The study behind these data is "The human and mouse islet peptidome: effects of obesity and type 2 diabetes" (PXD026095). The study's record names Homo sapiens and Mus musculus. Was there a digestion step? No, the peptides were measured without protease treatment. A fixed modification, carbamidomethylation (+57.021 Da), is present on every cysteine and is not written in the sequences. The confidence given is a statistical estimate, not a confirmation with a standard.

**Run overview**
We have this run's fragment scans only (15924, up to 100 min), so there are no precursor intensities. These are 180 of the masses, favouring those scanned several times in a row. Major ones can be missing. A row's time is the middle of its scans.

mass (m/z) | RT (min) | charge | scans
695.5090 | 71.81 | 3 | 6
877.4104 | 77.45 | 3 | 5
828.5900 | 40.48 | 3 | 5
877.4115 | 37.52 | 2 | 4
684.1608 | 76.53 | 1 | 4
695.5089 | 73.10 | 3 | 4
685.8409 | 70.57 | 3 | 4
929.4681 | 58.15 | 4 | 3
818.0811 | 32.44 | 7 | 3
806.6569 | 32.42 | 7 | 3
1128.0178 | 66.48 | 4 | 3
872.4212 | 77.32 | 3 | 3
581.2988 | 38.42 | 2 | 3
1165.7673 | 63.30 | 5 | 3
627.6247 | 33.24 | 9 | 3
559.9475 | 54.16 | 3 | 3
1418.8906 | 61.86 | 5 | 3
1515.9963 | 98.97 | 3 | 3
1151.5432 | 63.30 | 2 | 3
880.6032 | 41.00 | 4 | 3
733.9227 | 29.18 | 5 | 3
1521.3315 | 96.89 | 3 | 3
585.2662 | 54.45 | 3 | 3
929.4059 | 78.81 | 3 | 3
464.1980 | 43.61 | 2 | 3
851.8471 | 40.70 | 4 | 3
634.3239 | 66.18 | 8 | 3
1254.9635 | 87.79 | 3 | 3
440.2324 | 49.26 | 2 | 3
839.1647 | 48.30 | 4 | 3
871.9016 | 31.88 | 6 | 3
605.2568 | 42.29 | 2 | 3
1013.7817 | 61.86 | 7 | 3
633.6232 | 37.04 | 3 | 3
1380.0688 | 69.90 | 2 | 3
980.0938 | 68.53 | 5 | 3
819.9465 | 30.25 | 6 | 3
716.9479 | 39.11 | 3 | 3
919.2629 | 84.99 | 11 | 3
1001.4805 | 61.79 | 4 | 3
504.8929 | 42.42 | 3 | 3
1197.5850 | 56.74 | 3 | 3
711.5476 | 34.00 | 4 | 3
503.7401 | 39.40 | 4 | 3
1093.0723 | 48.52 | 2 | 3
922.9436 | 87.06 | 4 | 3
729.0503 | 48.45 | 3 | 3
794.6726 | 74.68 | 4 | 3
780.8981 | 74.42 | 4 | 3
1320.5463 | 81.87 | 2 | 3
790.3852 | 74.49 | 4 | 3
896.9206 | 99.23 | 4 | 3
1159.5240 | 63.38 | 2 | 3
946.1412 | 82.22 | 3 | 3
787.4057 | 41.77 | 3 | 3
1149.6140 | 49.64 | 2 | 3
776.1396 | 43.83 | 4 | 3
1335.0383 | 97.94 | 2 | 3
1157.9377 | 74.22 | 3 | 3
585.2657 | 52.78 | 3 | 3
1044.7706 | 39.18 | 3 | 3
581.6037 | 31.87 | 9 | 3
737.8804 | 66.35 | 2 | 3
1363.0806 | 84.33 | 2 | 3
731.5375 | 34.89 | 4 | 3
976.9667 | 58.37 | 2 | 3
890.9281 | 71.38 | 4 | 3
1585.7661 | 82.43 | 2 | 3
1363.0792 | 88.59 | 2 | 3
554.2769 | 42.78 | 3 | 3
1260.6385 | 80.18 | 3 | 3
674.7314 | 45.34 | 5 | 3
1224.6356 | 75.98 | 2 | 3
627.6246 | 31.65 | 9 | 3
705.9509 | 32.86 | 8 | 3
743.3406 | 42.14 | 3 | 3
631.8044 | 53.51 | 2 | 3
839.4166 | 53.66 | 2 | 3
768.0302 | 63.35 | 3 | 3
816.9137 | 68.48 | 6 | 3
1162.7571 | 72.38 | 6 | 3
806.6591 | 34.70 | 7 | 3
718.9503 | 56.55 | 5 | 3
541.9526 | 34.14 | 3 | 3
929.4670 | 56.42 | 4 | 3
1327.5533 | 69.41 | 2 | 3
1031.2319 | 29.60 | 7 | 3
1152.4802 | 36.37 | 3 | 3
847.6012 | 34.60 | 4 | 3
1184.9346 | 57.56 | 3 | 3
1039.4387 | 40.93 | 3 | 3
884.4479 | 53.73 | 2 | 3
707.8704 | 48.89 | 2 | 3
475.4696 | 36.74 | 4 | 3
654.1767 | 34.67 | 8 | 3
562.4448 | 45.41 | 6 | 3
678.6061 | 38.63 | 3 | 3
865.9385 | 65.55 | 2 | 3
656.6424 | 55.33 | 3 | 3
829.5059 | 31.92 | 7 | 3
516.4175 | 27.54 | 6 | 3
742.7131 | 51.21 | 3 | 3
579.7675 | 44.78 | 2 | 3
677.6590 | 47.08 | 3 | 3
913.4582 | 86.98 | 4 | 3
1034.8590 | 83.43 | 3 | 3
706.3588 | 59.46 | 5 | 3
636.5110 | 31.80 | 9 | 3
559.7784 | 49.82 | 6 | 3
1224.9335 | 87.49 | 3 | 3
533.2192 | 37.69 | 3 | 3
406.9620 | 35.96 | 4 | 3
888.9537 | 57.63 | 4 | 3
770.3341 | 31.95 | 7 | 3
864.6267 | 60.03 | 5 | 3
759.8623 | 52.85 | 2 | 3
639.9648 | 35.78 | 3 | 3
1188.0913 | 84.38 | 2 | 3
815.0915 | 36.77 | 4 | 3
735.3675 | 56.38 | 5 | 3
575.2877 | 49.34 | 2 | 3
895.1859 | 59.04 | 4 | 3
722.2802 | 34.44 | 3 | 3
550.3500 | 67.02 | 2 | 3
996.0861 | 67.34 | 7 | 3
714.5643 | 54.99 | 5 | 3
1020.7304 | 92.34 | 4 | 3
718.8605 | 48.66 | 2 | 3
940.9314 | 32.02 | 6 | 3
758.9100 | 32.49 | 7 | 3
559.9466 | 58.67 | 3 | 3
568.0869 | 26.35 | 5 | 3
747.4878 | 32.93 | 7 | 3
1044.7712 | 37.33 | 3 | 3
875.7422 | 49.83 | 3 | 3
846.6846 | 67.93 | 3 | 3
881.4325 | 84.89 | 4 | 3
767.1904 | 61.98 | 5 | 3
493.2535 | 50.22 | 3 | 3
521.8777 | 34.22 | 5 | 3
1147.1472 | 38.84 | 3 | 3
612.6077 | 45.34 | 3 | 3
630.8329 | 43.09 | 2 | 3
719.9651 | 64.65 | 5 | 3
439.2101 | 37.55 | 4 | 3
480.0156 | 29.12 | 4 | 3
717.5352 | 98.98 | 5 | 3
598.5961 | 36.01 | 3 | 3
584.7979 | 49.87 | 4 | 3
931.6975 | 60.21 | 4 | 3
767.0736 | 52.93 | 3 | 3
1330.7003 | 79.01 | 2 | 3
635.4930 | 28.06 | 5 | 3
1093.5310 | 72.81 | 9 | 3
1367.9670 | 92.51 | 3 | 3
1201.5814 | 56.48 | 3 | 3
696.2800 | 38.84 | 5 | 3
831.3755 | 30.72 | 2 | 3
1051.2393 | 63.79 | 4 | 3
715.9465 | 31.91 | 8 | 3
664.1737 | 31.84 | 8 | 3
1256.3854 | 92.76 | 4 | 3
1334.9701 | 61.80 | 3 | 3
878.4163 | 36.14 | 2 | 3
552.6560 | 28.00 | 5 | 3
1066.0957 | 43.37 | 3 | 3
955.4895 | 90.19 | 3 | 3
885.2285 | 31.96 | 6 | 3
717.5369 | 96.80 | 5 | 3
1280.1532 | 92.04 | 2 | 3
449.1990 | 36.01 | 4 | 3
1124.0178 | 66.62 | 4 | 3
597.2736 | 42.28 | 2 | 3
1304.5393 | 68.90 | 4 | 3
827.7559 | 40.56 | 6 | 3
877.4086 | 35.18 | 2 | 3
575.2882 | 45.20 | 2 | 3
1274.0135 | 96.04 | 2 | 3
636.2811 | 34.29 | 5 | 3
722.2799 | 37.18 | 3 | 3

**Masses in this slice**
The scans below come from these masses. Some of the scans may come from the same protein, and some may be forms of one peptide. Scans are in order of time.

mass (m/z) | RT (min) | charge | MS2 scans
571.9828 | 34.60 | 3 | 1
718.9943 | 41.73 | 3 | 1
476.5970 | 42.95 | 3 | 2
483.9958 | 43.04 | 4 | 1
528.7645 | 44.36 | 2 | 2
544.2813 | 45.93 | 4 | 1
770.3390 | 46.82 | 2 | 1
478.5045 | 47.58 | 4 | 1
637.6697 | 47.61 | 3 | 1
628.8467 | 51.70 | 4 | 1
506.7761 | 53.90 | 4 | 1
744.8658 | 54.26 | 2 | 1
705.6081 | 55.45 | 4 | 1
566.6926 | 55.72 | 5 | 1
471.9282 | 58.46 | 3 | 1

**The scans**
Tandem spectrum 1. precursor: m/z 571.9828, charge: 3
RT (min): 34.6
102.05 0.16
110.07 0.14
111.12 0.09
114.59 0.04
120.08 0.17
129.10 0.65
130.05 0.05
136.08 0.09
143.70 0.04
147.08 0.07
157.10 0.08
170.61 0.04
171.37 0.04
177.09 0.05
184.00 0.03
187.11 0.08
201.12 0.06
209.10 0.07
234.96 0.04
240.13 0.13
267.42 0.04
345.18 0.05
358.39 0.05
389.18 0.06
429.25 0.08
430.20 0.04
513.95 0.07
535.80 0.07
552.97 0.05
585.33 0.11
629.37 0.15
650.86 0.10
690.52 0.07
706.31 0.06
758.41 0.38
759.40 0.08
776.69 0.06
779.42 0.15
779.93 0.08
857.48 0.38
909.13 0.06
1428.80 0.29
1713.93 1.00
Putative peptide: GVEKMVNVVEKRPTQ, probability 0.99
Ions assigned: immonium E 102.05, a2 129.10, y1-NH3 130.05, y1 147.08, b2 157.10, y3 345.18, internal-EKM 389.18, y7++ 429.25, y9++ 535.80, y10++ 585.33, y5 629.37, y11++ 650.86, y6 758.41, y13++ 779.42, y7 857.48, y12 1428.80, prec 1713.93

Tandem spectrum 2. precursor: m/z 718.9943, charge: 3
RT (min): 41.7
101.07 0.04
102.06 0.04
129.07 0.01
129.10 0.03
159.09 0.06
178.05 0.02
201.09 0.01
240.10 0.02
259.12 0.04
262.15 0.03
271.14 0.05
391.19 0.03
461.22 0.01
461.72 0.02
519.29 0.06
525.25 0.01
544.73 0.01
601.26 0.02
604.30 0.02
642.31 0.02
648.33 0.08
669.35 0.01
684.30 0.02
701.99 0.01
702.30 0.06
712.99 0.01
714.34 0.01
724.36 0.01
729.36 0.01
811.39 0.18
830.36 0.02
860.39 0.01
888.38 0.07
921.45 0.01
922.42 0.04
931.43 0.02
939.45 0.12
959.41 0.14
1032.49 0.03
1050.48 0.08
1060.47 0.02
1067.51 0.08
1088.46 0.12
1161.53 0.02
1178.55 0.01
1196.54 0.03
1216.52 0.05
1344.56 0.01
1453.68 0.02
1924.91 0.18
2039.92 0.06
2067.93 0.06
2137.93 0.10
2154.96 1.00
Putative peptide: DDDRVTWAEQQYEKERS, probability 0.99
Ions assigned: immonium Q 101.07, immonium E 102.06, immonium W 159.09, internal-AE 201.09, y2 262.15, y3 391.19, y7-H2O++ 461.22, y7-NH3++ 461.72, y4 519.29, y8-H2O++ 525.25, b9++ 544.73, b5 601.26, y15+++ 642.31, y5 648.33, b6 702.30, prec-H2O+++ 712.99, y6 811.39, a7 860.39, b7 888.38, y7-NH3 922.42, a8 931.43, y7 939.45, b8 959.41, y8-NH3 1050.48, y8 1067.51, b9 1088.46, y9-H2O 1178.55, y9 1196.54, b10 1216.52, b11 1344.56, y11 1453.68, y15 1924.91, y16 2039.92, prec 2154.96

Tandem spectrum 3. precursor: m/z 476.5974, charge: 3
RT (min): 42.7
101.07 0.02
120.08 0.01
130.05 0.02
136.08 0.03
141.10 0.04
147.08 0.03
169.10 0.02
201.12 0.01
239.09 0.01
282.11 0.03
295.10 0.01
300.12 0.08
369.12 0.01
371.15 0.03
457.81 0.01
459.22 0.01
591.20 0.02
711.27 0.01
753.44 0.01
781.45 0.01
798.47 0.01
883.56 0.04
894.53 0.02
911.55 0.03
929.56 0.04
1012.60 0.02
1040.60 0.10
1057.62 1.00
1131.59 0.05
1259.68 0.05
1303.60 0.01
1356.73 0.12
Putative peptide: APSDPRLRQFLQ, probability 0.90
Ions assigned: immonium Q 101.07, immonium F 120.08, y1-NH3 130.05, a2 141.10, y1 147.08, b2 169.10, internal-PSD-H2O 282.11, internal-PSD 300.12, b4 371.15, internal-PRLRQF 798.47, y8-NH3 1040.60, y8 1057.62, y10 1259.68, y11 1356.73

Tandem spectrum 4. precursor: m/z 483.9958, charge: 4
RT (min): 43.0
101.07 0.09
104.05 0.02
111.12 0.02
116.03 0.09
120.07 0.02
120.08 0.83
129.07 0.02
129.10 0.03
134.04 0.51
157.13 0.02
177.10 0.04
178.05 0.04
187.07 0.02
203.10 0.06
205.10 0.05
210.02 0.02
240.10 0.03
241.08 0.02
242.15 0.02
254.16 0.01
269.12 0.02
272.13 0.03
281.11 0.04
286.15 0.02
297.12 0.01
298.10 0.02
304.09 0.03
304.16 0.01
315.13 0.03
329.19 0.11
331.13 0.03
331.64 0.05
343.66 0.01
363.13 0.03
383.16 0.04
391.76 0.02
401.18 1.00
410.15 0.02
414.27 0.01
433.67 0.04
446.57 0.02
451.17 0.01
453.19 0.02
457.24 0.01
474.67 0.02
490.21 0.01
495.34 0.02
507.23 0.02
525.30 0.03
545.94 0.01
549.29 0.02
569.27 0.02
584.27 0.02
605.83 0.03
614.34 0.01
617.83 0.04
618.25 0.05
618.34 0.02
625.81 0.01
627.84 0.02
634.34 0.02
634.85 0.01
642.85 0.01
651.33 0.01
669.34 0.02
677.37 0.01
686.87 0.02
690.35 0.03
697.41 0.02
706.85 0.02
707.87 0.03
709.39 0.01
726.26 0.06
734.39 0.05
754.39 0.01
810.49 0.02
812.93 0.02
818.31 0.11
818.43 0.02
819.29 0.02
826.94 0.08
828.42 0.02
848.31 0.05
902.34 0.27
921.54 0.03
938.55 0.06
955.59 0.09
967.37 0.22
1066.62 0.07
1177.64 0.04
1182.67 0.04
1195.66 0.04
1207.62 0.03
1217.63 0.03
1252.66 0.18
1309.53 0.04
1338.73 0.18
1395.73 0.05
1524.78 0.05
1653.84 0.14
Putative peptide: ERDPRIKMALQQEGFD, probability 0.90
Ions assigned: immonium Q 101.07, immonium M 104.05, y1-H2O 116.03, immonium F 120.08, y1 134.04, internal-GF-CO 177.10, internal-EG 187.07, internal-GF 205.10, internal-LQ 242.15, internal-PR 254.16, b2-NH3 269.12, internal-RD 272.13, y2 281.11, b2 286.15, internal-QEG-H2O 297.12, internal-QEG 315.13, b3-H2O 383.16, b3 401.18, internal-PRIK 495.34, b9++ 549.29, b10++ 605.83, internal-PRIKMA 697.41, b11 1338.73

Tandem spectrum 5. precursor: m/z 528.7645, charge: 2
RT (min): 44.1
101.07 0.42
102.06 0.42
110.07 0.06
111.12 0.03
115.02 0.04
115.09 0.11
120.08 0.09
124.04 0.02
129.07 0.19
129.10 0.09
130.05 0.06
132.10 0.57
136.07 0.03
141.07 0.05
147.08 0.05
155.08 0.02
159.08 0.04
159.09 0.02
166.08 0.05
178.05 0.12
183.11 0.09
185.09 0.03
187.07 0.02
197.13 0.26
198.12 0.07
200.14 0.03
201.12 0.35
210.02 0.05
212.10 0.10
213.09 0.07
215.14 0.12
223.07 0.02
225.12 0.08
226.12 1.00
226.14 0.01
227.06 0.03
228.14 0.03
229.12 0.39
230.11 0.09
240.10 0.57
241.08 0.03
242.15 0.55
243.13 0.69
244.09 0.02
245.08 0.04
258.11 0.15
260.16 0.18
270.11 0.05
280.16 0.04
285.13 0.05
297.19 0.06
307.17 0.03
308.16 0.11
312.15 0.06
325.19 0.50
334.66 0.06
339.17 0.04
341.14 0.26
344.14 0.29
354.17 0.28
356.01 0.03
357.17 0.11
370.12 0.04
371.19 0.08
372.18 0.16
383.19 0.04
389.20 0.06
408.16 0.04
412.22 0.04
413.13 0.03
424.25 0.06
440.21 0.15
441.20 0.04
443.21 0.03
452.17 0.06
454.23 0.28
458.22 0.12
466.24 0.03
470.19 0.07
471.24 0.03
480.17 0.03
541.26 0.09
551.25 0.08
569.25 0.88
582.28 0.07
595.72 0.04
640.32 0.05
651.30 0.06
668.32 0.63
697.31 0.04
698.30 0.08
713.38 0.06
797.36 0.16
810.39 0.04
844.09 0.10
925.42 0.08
Putative peptide: VEDPQVEQL, probability 0.95
Ions assigned: immonium Q 101.07, immonium E 102.06, y1 132.10, a2 201.12, b2 229.12, y2-H2O 242.15, y2-NH3 243.13, y2 260.16, internal-PQV 325.19, internal-QVE-H2O 339.17, internal-DPQ 341.14, b3 344.14, internal-QVE 357.17, y3-H2O 371.19, y3-NH3 372.18, y3 389.20, internal-DPQV 440.21, b4 441.20, internal-PQVE 454.23, internal-EDPQ 470.19, y4-NH3 471.24, a5 541.26, b5-H2O 551.25, b5 569.25, internal-PQVEQ 582.28, a6 640.32, b6-NH3 651.30, b6 668.32, y6 713.38, b7 797.36, y7-H2O 810.39, b8 925.42

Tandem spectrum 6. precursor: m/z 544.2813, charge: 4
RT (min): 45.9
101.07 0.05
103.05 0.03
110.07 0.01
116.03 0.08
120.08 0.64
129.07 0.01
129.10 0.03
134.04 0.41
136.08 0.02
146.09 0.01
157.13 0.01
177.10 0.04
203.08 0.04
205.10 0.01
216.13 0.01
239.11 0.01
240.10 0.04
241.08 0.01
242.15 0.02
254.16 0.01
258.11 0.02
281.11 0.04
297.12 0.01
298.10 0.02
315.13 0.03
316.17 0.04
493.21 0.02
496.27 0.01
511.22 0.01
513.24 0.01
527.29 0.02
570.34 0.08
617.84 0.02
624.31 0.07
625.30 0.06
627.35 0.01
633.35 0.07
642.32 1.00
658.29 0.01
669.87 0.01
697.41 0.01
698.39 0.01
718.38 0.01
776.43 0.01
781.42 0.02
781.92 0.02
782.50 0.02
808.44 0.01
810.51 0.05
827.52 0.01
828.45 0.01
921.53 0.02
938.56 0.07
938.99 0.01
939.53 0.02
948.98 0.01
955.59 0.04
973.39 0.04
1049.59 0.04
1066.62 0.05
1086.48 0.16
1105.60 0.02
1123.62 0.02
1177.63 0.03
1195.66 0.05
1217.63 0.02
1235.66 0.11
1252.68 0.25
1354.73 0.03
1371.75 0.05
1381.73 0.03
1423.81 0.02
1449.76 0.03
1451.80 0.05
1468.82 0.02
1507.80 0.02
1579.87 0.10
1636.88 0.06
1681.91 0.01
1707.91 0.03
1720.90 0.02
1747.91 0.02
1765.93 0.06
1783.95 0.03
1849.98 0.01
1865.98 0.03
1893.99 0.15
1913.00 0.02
Compared with scan 4, the neutral mass is about 241.14 Da heavier. Recurring here: that scan's y1 and y2. Moved by the same mass, divided by the ion's charge: that scan's b2 to 527.29 (b4 here), b3 to 642.32 (b5 here), b9++ to 669.87 (b11++ here), b11 to 1579.87 (b13 here).
Putative peptide: QLERDPRIKMALQQEGFD, probability 0.99
Ions assigned: y1-H2O 116.03, immonium F 120.08, y1 134.04, internal-GF-CO 177.10, internal-MA 203.08, internal-GF 205.10, internal-QE-H2O 240.10, b2 242.15, internal-PR 254.16, internal-QE 258.11, y2 281.11, internal-QEG-H2O 297.12, internal-QEG 315.13, b8-NH3++ 496.27, b4 527.29, b5-H2O 624.31, b5-NH3 625.30, b5 642.32, b11++ 669.87, internal-PRIKMA 697.41, b13-NH3++ 781.92, b16-NH3++ 938.99, a12 1423.81, b12 1451.80, b13 1579.87, b16 1893.99

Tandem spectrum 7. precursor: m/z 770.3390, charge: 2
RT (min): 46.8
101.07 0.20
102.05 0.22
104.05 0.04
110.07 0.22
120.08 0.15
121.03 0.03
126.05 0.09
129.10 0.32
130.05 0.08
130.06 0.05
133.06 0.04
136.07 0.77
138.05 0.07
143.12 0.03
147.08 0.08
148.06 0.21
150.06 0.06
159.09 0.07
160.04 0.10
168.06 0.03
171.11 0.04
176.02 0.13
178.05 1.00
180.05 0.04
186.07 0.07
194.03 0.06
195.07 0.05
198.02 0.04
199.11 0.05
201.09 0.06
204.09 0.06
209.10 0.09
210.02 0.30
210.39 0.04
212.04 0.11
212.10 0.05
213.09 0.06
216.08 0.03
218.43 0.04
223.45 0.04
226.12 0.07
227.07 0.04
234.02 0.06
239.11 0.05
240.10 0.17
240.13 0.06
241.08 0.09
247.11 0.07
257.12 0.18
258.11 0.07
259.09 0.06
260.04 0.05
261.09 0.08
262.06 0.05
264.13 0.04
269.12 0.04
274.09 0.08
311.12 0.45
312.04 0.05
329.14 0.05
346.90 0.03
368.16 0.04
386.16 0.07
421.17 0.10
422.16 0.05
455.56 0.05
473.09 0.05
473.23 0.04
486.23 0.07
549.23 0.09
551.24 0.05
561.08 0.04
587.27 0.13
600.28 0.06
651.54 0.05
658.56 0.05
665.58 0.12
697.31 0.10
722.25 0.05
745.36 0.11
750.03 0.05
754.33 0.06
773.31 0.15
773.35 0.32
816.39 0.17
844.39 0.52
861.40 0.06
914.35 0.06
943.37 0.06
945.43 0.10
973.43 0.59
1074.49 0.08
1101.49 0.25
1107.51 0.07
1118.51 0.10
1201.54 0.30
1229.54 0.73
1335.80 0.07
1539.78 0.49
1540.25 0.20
Putative peptide: DDRVTWAEQQYE, probability 0.99
Ions assigned: immonium Q 101.07, immonium E 102.05, y1-H2O 130.05, immonium Y 136.07, y1 148.06, immonium W 159.09, y2 311.12, internal-AEQ 329.14, internal-EQQ-H2O 368.16, internal-EQQ 386.16, y3-H2O 421.17, b4 486.23, y4-H2O 549.23, b9++ 551.24, b5 587.27, a6 745.36, b6 773.35, a7 816.39, b7 844.39, a8 945.43, b8 973.43, b9 1101.49, b10 1229.54

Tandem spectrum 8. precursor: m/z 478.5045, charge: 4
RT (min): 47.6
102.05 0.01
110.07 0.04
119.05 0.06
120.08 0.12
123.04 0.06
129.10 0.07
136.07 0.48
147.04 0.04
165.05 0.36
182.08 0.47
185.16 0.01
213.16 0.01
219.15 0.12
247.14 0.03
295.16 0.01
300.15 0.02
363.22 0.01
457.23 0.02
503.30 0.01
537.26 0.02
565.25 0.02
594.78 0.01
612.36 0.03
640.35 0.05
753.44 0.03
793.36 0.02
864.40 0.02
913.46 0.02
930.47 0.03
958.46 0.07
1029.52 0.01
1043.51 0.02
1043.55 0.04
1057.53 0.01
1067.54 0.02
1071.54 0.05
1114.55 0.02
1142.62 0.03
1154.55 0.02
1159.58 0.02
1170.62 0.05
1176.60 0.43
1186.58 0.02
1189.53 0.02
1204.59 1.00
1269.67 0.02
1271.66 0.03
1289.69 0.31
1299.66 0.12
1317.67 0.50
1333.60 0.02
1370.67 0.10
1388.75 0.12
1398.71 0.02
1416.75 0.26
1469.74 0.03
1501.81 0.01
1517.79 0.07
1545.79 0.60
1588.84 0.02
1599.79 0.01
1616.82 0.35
Putative peptide: FVKQHLCGPHLVEALY, probability 0.99
Ions assigned: immonium E 102.05, immonium H 110.07, immonium F 120.08, immonium Y 136.07, y1 182.08, internal-LV-CO 185.16, internal-LV 213.16, a2 219.15, b2 247.14, y2 295.16, internal-VEA 300.15, a5 612.36, b5 640.35, b6 753.44, b7 913.46, b9 1067.54, a10 1176.60, b10-H2O 1186.58, b10 1204.59, a11 1289.69, b11-H2O 1299.66, b11 1317.67, a12 1388.75, b12 1416.75, a13 1517.79, b13 1545.79, a14 1588.84, b14-NH3 1599.79, b14 1616.82

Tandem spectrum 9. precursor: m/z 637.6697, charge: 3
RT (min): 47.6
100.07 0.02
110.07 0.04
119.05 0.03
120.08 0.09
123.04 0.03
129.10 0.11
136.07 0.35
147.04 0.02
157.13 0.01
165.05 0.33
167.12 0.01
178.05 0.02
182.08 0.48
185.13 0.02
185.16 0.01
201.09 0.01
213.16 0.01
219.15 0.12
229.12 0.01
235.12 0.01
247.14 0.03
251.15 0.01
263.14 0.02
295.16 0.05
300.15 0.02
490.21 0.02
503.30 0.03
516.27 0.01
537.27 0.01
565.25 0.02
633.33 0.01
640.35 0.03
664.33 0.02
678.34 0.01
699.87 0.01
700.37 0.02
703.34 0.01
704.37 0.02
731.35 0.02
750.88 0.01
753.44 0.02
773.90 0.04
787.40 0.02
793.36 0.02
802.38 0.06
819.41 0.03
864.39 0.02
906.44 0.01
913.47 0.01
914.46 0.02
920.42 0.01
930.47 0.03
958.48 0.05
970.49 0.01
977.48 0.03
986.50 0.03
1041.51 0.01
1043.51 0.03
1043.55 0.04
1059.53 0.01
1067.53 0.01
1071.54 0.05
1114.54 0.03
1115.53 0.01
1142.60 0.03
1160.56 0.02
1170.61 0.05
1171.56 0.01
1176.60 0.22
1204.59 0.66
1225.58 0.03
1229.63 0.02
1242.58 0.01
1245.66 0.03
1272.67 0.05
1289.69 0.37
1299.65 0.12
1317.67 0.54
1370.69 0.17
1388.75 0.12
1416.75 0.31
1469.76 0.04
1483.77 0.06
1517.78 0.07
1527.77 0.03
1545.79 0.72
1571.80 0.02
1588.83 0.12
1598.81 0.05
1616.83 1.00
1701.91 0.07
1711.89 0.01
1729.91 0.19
The same neutral mass as scan 8, at another charge and at about the same time. The peaks in common include that scan's b9, b10, b11, b12, b13, b14, y1 and y2.
Putative peptide: FVKQHLCGPHLVEALY, probability 0.99
Ions assigned: immonium H 110.07, immonium F 120.08, immonium Y 136.07, internal-AL-CO 157.13, y1 182.08, internal-AL 185.13, internal-LV-CO 185.16, internal-EA 201.09, internal-LV 213.16, a2 219.15, internal-VE 229.12, internal-PH 235.12, b2 247.14, internal-HL 251.15, y2 295.16, internal-VEA 300.15, b4 503.30, b5 640.35, b12-H2O++ 699.87, b12-NH3++ 700.37, b6 753.44, b7 913.47, b8 970.49, b9 1067.53, a10 1176.60, b10 1204.59, a11 1289.69, b11 1317.67, a12 1388.75, b12 1416.75, b13-H2O 1527.77, b13 1545.79, a14 1588.83, b14-H2O 1598.81, b14 1616.83, a15 1701.91, b15-H2O 1711.89, b15 1729.91

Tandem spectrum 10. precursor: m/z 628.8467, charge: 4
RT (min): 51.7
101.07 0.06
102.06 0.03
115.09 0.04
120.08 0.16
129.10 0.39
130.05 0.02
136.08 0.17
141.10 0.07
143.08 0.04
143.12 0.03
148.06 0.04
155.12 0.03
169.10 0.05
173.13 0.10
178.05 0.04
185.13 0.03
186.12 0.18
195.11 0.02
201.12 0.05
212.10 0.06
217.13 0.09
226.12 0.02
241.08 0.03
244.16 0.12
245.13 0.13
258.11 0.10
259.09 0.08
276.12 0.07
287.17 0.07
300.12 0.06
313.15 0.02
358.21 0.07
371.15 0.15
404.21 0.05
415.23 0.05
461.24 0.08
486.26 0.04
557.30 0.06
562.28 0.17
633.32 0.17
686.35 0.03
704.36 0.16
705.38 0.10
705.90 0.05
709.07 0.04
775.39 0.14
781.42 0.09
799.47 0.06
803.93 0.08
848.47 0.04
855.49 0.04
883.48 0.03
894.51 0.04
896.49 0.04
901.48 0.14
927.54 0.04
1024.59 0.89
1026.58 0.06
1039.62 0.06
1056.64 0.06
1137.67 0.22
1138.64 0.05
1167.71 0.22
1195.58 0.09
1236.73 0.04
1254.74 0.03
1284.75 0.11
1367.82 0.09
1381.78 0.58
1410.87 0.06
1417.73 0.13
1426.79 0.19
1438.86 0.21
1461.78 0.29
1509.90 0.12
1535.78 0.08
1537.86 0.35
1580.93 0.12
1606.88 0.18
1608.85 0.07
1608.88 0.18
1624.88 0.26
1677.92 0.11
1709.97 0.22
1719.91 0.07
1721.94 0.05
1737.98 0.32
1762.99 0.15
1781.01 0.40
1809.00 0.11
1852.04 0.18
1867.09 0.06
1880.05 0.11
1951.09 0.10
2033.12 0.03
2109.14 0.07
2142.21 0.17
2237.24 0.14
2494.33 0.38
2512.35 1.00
Compared with scan 3, this peptide measures about 1084.59 Da heavier. Recurring here: scan 3's b2 and b4. Moved by the same mass: that scan's y8 to 2142.21 (y19 here).
Putative peptide: APSDPRLRQFLQKSLAAATGKQE, probability 0.99
Ions assigned: immonium Q 101.07, immonium E 102.06, immonium F 120.08, y1-H2O 130.05, a2 141.10, y1 148.06, b2 169.10, y2-H2O 258.11, y2-NH3 259.09, y2 276.12, internal-TGK 287.17, internal-PSD 300.12, internal-ATGK 358.21, b4 371.15, y3 404.21, internal-TGKQ 415.23, y4 461.24, y5 562.28, y6 633.32, y7-H2O 686.35, y7 704.36, b12++ 705.38, y8 775.39, b16-NH3++ 896.49, b13 1537.86, b14-H2O 1606.88, b14 1624.88, a15 1709.97, b15 1737.98, a16 1781.01, b16 1809.00, a17 1852.04, b17 1880.05, b18 1951.09, b20 2109.14, y19 2142.21, b21 2237.24, prec 2512.35

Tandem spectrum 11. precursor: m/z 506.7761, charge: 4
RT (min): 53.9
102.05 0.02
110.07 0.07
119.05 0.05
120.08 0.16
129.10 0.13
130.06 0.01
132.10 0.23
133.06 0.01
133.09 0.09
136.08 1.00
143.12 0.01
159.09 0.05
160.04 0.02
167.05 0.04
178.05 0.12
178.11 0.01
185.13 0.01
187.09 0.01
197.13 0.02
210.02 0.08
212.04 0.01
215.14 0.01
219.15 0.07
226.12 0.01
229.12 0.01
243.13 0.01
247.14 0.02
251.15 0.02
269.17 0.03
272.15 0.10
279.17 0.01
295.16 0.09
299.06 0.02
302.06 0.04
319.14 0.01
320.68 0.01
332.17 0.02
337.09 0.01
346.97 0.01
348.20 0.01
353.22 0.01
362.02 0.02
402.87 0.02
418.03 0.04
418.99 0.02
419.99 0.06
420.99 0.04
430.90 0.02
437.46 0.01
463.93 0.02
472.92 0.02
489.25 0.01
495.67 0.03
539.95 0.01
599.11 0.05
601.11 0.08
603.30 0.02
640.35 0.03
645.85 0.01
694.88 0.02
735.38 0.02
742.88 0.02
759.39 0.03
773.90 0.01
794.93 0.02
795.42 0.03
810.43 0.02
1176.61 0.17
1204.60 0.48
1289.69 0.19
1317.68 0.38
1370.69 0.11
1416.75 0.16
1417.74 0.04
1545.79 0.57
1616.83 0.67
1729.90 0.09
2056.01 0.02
Relative to scan 8, this peptide measures about 113.09 Da heavier. Recurring here: scan 8's b2, b5, b10, b11, b12, b13 and b14. Moved by the same mass: scan 8's y1 to 295.16 (y2 here).
Putative peptide: FVKQHLCGPHLVEALYL, probability 0.99
Ions assigned: immonium E 102.05, immonium H 110.07, immonium F 120.08, y1 132.10, immonium Y 136.08, internal-AL 185.13, a2 219.15, internal-VE 229.12, b2 247.14, internal-HL 251.15, y2 295.16, b5++ 320.68, internal-PHL 348.20, b12+++ 472.92, b5 640.35, a10 1176.61, b10 1204.60, a11 1289.69, b11 1317.68, b12 1416.75, b13 1545.79, b14 1616.83, b15 1729.90

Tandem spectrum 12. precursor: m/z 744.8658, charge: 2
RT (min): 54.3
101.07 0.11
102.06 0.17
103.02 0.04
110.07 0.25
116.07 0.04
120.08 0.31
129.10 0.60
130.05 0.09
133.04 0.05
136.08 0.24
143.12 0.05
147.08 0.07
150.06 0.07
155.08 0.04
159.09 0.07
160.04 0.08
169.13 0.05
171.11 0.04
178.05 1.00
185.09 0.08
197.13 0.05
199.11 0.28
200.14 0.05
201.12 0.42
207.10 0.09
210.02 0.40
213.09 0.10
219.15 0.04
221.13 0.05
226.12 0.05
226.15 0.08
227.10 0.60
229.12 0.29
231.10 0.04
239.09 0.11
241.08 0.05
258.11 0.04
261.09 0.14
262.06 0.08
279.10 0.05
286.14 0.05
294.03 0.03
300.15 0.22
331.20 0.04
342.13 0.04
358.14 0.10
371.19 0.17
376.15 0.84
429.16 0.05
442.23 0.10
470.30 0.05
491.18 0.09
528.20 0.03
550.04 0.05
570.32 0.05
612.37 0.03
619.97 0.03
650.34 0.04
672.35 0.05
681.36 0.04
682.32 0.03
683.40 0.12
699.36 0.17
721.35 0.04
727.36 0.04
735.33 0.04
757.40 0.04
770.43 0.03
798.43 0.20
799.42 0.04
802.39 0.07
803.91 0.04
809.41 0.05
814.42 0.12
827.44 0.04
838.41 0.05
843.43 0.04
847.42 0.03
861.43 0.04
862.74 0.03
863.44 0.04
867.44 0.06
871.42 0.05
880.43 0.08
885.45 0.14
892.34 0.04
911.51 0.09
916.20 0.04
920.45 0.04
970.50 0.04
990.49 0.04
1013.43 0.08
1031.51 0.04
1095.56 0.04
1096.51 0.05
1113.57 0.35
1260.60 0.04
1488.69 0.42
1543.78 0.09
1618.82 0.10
Putative peptide: DIAAAKEVLSDPEM, probability 0.99
Ions assigned: immonium E 102.06, y1 150.06, a2 201.12, b2 229.12, y2-H2O 261.09, y2 279.10, b3 300.15, internal-DPE 342.13, y3-H2O 358.14, b4 371.19, y3 376.15, internal-SDPE 429.16, b5 442.23, internal-KEVL 470.30, y4 491.18, b6 570.32, b7-H2O 681.36, b7 699.36, b8 798.43, b9 911.51, b11-H2O 1095.56, b11 1113.57, y12 1260.60

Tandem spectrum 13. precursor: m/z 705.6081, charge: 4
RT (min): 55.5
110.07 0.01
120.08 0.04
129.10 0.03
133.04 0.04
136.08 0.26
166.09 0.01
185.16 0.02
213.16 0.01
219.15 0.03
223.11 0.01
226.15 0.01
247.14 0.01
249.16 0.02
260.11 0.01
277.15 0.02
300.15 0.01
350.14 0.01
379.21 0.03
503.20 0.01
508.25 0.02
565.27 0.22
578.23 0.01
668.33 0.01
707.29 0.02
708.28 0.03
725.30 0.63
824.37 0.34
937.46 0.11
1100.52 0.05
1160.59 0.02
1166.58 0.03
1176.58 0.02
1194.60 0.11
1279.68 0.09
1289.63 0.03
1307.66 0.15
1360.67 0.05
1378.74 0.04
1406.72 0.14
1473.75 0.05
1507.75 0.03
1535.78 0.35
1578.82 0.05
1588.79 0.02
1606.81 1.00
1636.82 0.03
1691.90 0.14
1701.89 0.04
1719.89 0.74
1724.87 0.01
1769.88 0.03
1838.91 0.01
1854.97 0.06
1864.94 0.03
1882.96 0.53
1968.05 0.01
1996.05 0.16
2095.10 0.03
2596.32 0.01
Putative peptide: FVKQHLCGSHLVEALYLVCGERGF, probability 0.99
Ions assigned: immonium H 110.07, immonium F 120.08, immonium C(cam) 133.04, immonium Y 136.08, y1 166.09, internal-LV-CO 185.16, internal-LV 213.16, a2 219.15, y2 223.11, b2 247.14, internal-LY-CO 249.16, internal-VC 260.11, internal-LY 277.15, internal-VEA 300.15, y3 379.21, internal-CGER 503.20, y4 508.25, y5 565.27, y6-H2O 707.29, y6-NH3 708.28, y6 725.30, y7 824.37, y8 937.46, y9 1100.52, a11 1279.68, b11 1307.66, b13 1535.78, a14 1578.82, b14-H2O 1588.79, b14 1606.81, a15 1691.90, b15-H2O 1701.89, b15 1719.89, a16 1854.97, b16-H2O 1864.94, b16 1882.96, a17 1968.05, b17 1996.05, b18 2095.10

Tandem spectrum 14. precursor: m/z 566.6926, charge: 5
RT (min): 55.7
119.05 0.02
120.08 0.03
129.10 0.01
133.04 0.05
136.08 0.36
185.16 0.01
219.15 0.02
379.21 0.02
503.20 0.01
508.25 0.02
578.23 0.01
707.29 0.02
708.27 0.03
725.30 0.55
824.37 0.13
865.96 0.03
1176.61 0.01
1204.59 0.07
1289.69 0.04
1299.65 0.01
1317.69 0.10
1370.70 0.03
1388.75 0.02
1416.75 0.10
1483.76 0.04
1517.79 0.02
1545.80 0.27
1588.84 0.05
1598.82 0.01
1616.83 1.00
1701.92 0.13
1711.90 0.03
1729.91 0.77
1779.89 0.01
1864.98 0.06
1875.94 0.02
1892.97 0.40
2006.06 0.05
Compared with scan 11, the neutral mass is about 805.35 Da heavier. Recurring here: that scan's b10, b11, b12, b13, b14 and b15.
Putative peptide: FVKQHLCGPHLVEALYLVCGERGF, probability 0.90
Ions assigned: immonium F 120.08, immonium C(cam) 133.04, immonium Y 136.08, a2 219.15, y3 379.21, internal-CGER 503.20, y4 508.25, y6-H2O 707.29, y6-NH3 708.27, y6 725.30, y7 824.37, a10 1176.61, b10 1204.59, a11 1289.69, b11 1317.69, a12 1388.75, b12 1416.75, b13 1545.80, a14 1588.84, b14-H2O 1598.82, b14 1616.83, a15 1701.92, b15-H2O 1711.90, b15 1729.91, a16 1864.98, b16-NH3 1875.94, b16 1892.97, b17 2006.06

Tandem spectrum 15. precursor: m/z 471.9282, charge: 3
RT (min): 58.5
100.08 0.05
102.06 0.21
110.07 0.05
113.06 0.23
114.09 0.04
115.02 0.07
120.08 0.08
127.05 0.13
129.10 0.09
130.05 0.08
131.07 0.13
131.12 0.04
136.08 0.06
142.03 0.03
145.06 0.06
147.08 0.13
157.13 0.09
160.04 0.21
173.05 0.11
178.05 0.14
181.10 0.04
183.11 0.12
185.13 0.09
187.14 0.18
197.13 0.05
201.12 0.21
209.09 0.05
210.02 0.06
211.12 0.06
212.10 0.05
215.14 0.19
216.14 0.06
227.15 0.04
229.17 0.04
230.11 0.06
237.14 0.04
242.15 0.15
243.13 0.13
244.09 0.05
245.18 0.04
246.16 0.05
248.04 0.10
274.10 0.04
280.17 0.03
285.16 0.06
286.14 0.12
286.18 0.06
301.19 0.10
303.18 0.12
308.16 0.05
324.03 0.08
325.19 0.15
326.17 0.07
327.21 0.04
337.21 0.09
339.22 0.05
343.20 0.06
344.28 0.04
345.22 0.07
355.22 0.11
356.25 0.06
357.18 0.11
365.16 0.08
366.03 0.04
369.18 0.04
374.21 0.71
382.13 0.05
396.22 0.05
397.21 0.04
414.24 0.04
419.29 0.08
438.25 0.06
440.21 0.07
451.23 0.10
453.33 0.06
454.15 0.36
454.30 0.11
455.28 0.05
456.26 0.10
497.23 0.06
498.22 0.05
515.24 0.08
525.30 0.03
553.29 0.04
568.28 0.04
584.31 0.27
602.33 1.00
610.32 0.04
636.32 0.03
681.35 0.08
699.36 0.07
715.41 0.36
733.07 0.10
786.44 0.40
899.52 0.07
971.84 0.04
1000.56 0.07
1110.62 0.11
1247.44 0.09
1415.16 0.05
Putative peptide: GDLQTLALEVARQ, probability 0.99
Ions assigned: immonium E 102.06, y1-NH3 130.05, a2 145.06, y1 147.08, b2 173.05, y4++ 237.14, internal-TLA 286.18, y2 303.18, internal-LQT-H2O 325.19, internal-VAR 327.21, internal-LQT 343.20, internal-DLQ 357.18, y3 374.21, y4-NH3 456.26, b5-H2O 497.23, b5-NH3 498.22, b5 515.24, y5-H2O 584.31, y5 602.33, b6-H2O 610.32, b7-H2O 681.35, b7 699.36, y6 715.41, y7 786.44, y8 899.52, y9 1000.56, y10-H2O 1110.62

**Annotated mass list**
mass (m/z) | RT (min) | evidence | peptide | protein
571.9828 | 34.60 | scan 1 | GVEKMVNVVEKRPTQ | Pcsk1
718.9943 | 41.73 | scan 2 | DDDRVTWAEQQYEKERS | Pcsk1
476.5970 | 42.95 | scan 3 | APSDPRLRQFLQ | Sst
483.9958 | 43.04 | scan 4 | ERDPRIKMALQQEGFD | Pcsk2
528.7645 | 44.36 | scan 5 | VEDPQVEQL | Ins1
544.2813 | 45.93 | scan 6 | QLERDPRIKMALQQEGFD | Pcsk2
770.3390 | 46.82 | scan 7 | DDRVTWAEQQYE | Pcsk1
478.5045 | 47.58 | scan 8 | FVKQHLCGPHLVEALY | Ins1
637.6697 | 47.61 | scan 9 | FVKQHLCGPHLVEALY | Ins1
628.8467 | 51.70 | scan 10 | APSDPRLRQFLQKSLAAATGKQE | Sst
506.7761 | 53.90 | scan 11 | FVKQHLCGPHLVEALYL | Ins1
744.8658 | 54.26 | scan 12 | DIAAAKEVLSDPEM | Dnajc3
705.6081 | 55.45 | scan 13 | FVKQHLCGSHLVEALYLVCGERGF | Ins2
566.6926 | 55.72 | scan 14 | FVKQHLCGPHLVEALYLVCGERGF | Ins1
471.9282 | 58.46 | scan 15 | GDLQTLALEVARQ | Ins1

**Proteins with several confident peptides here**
- Scans 1, 2 and 7: 3 peptides of Neuroendocrine convertase 1 (Pcsk1, P63239, Mus musculus). These scans cover residues 92-108 and 619-633 of its 753 residues.
- Scans 3 and 10: 2 peptides of Somatostatin (Sst, P60041, Mus musculus). These scans cover residues 25-47 of its 116 residues.
- Scans 4 and 6: 2 peptides of Neuroendocrine convertase 2 (Pcsk2, P21661, Mus musculus). These scans cover residues 87-104 of its 637 residues.
- Scans 5, 8, 9, 11, 14 and 15: 5 peptides of Insulin-1 (Ins1, P01325, Mus musculus). These scans cover residues 25-48, 58-66 and 73-85 of its 108 residues.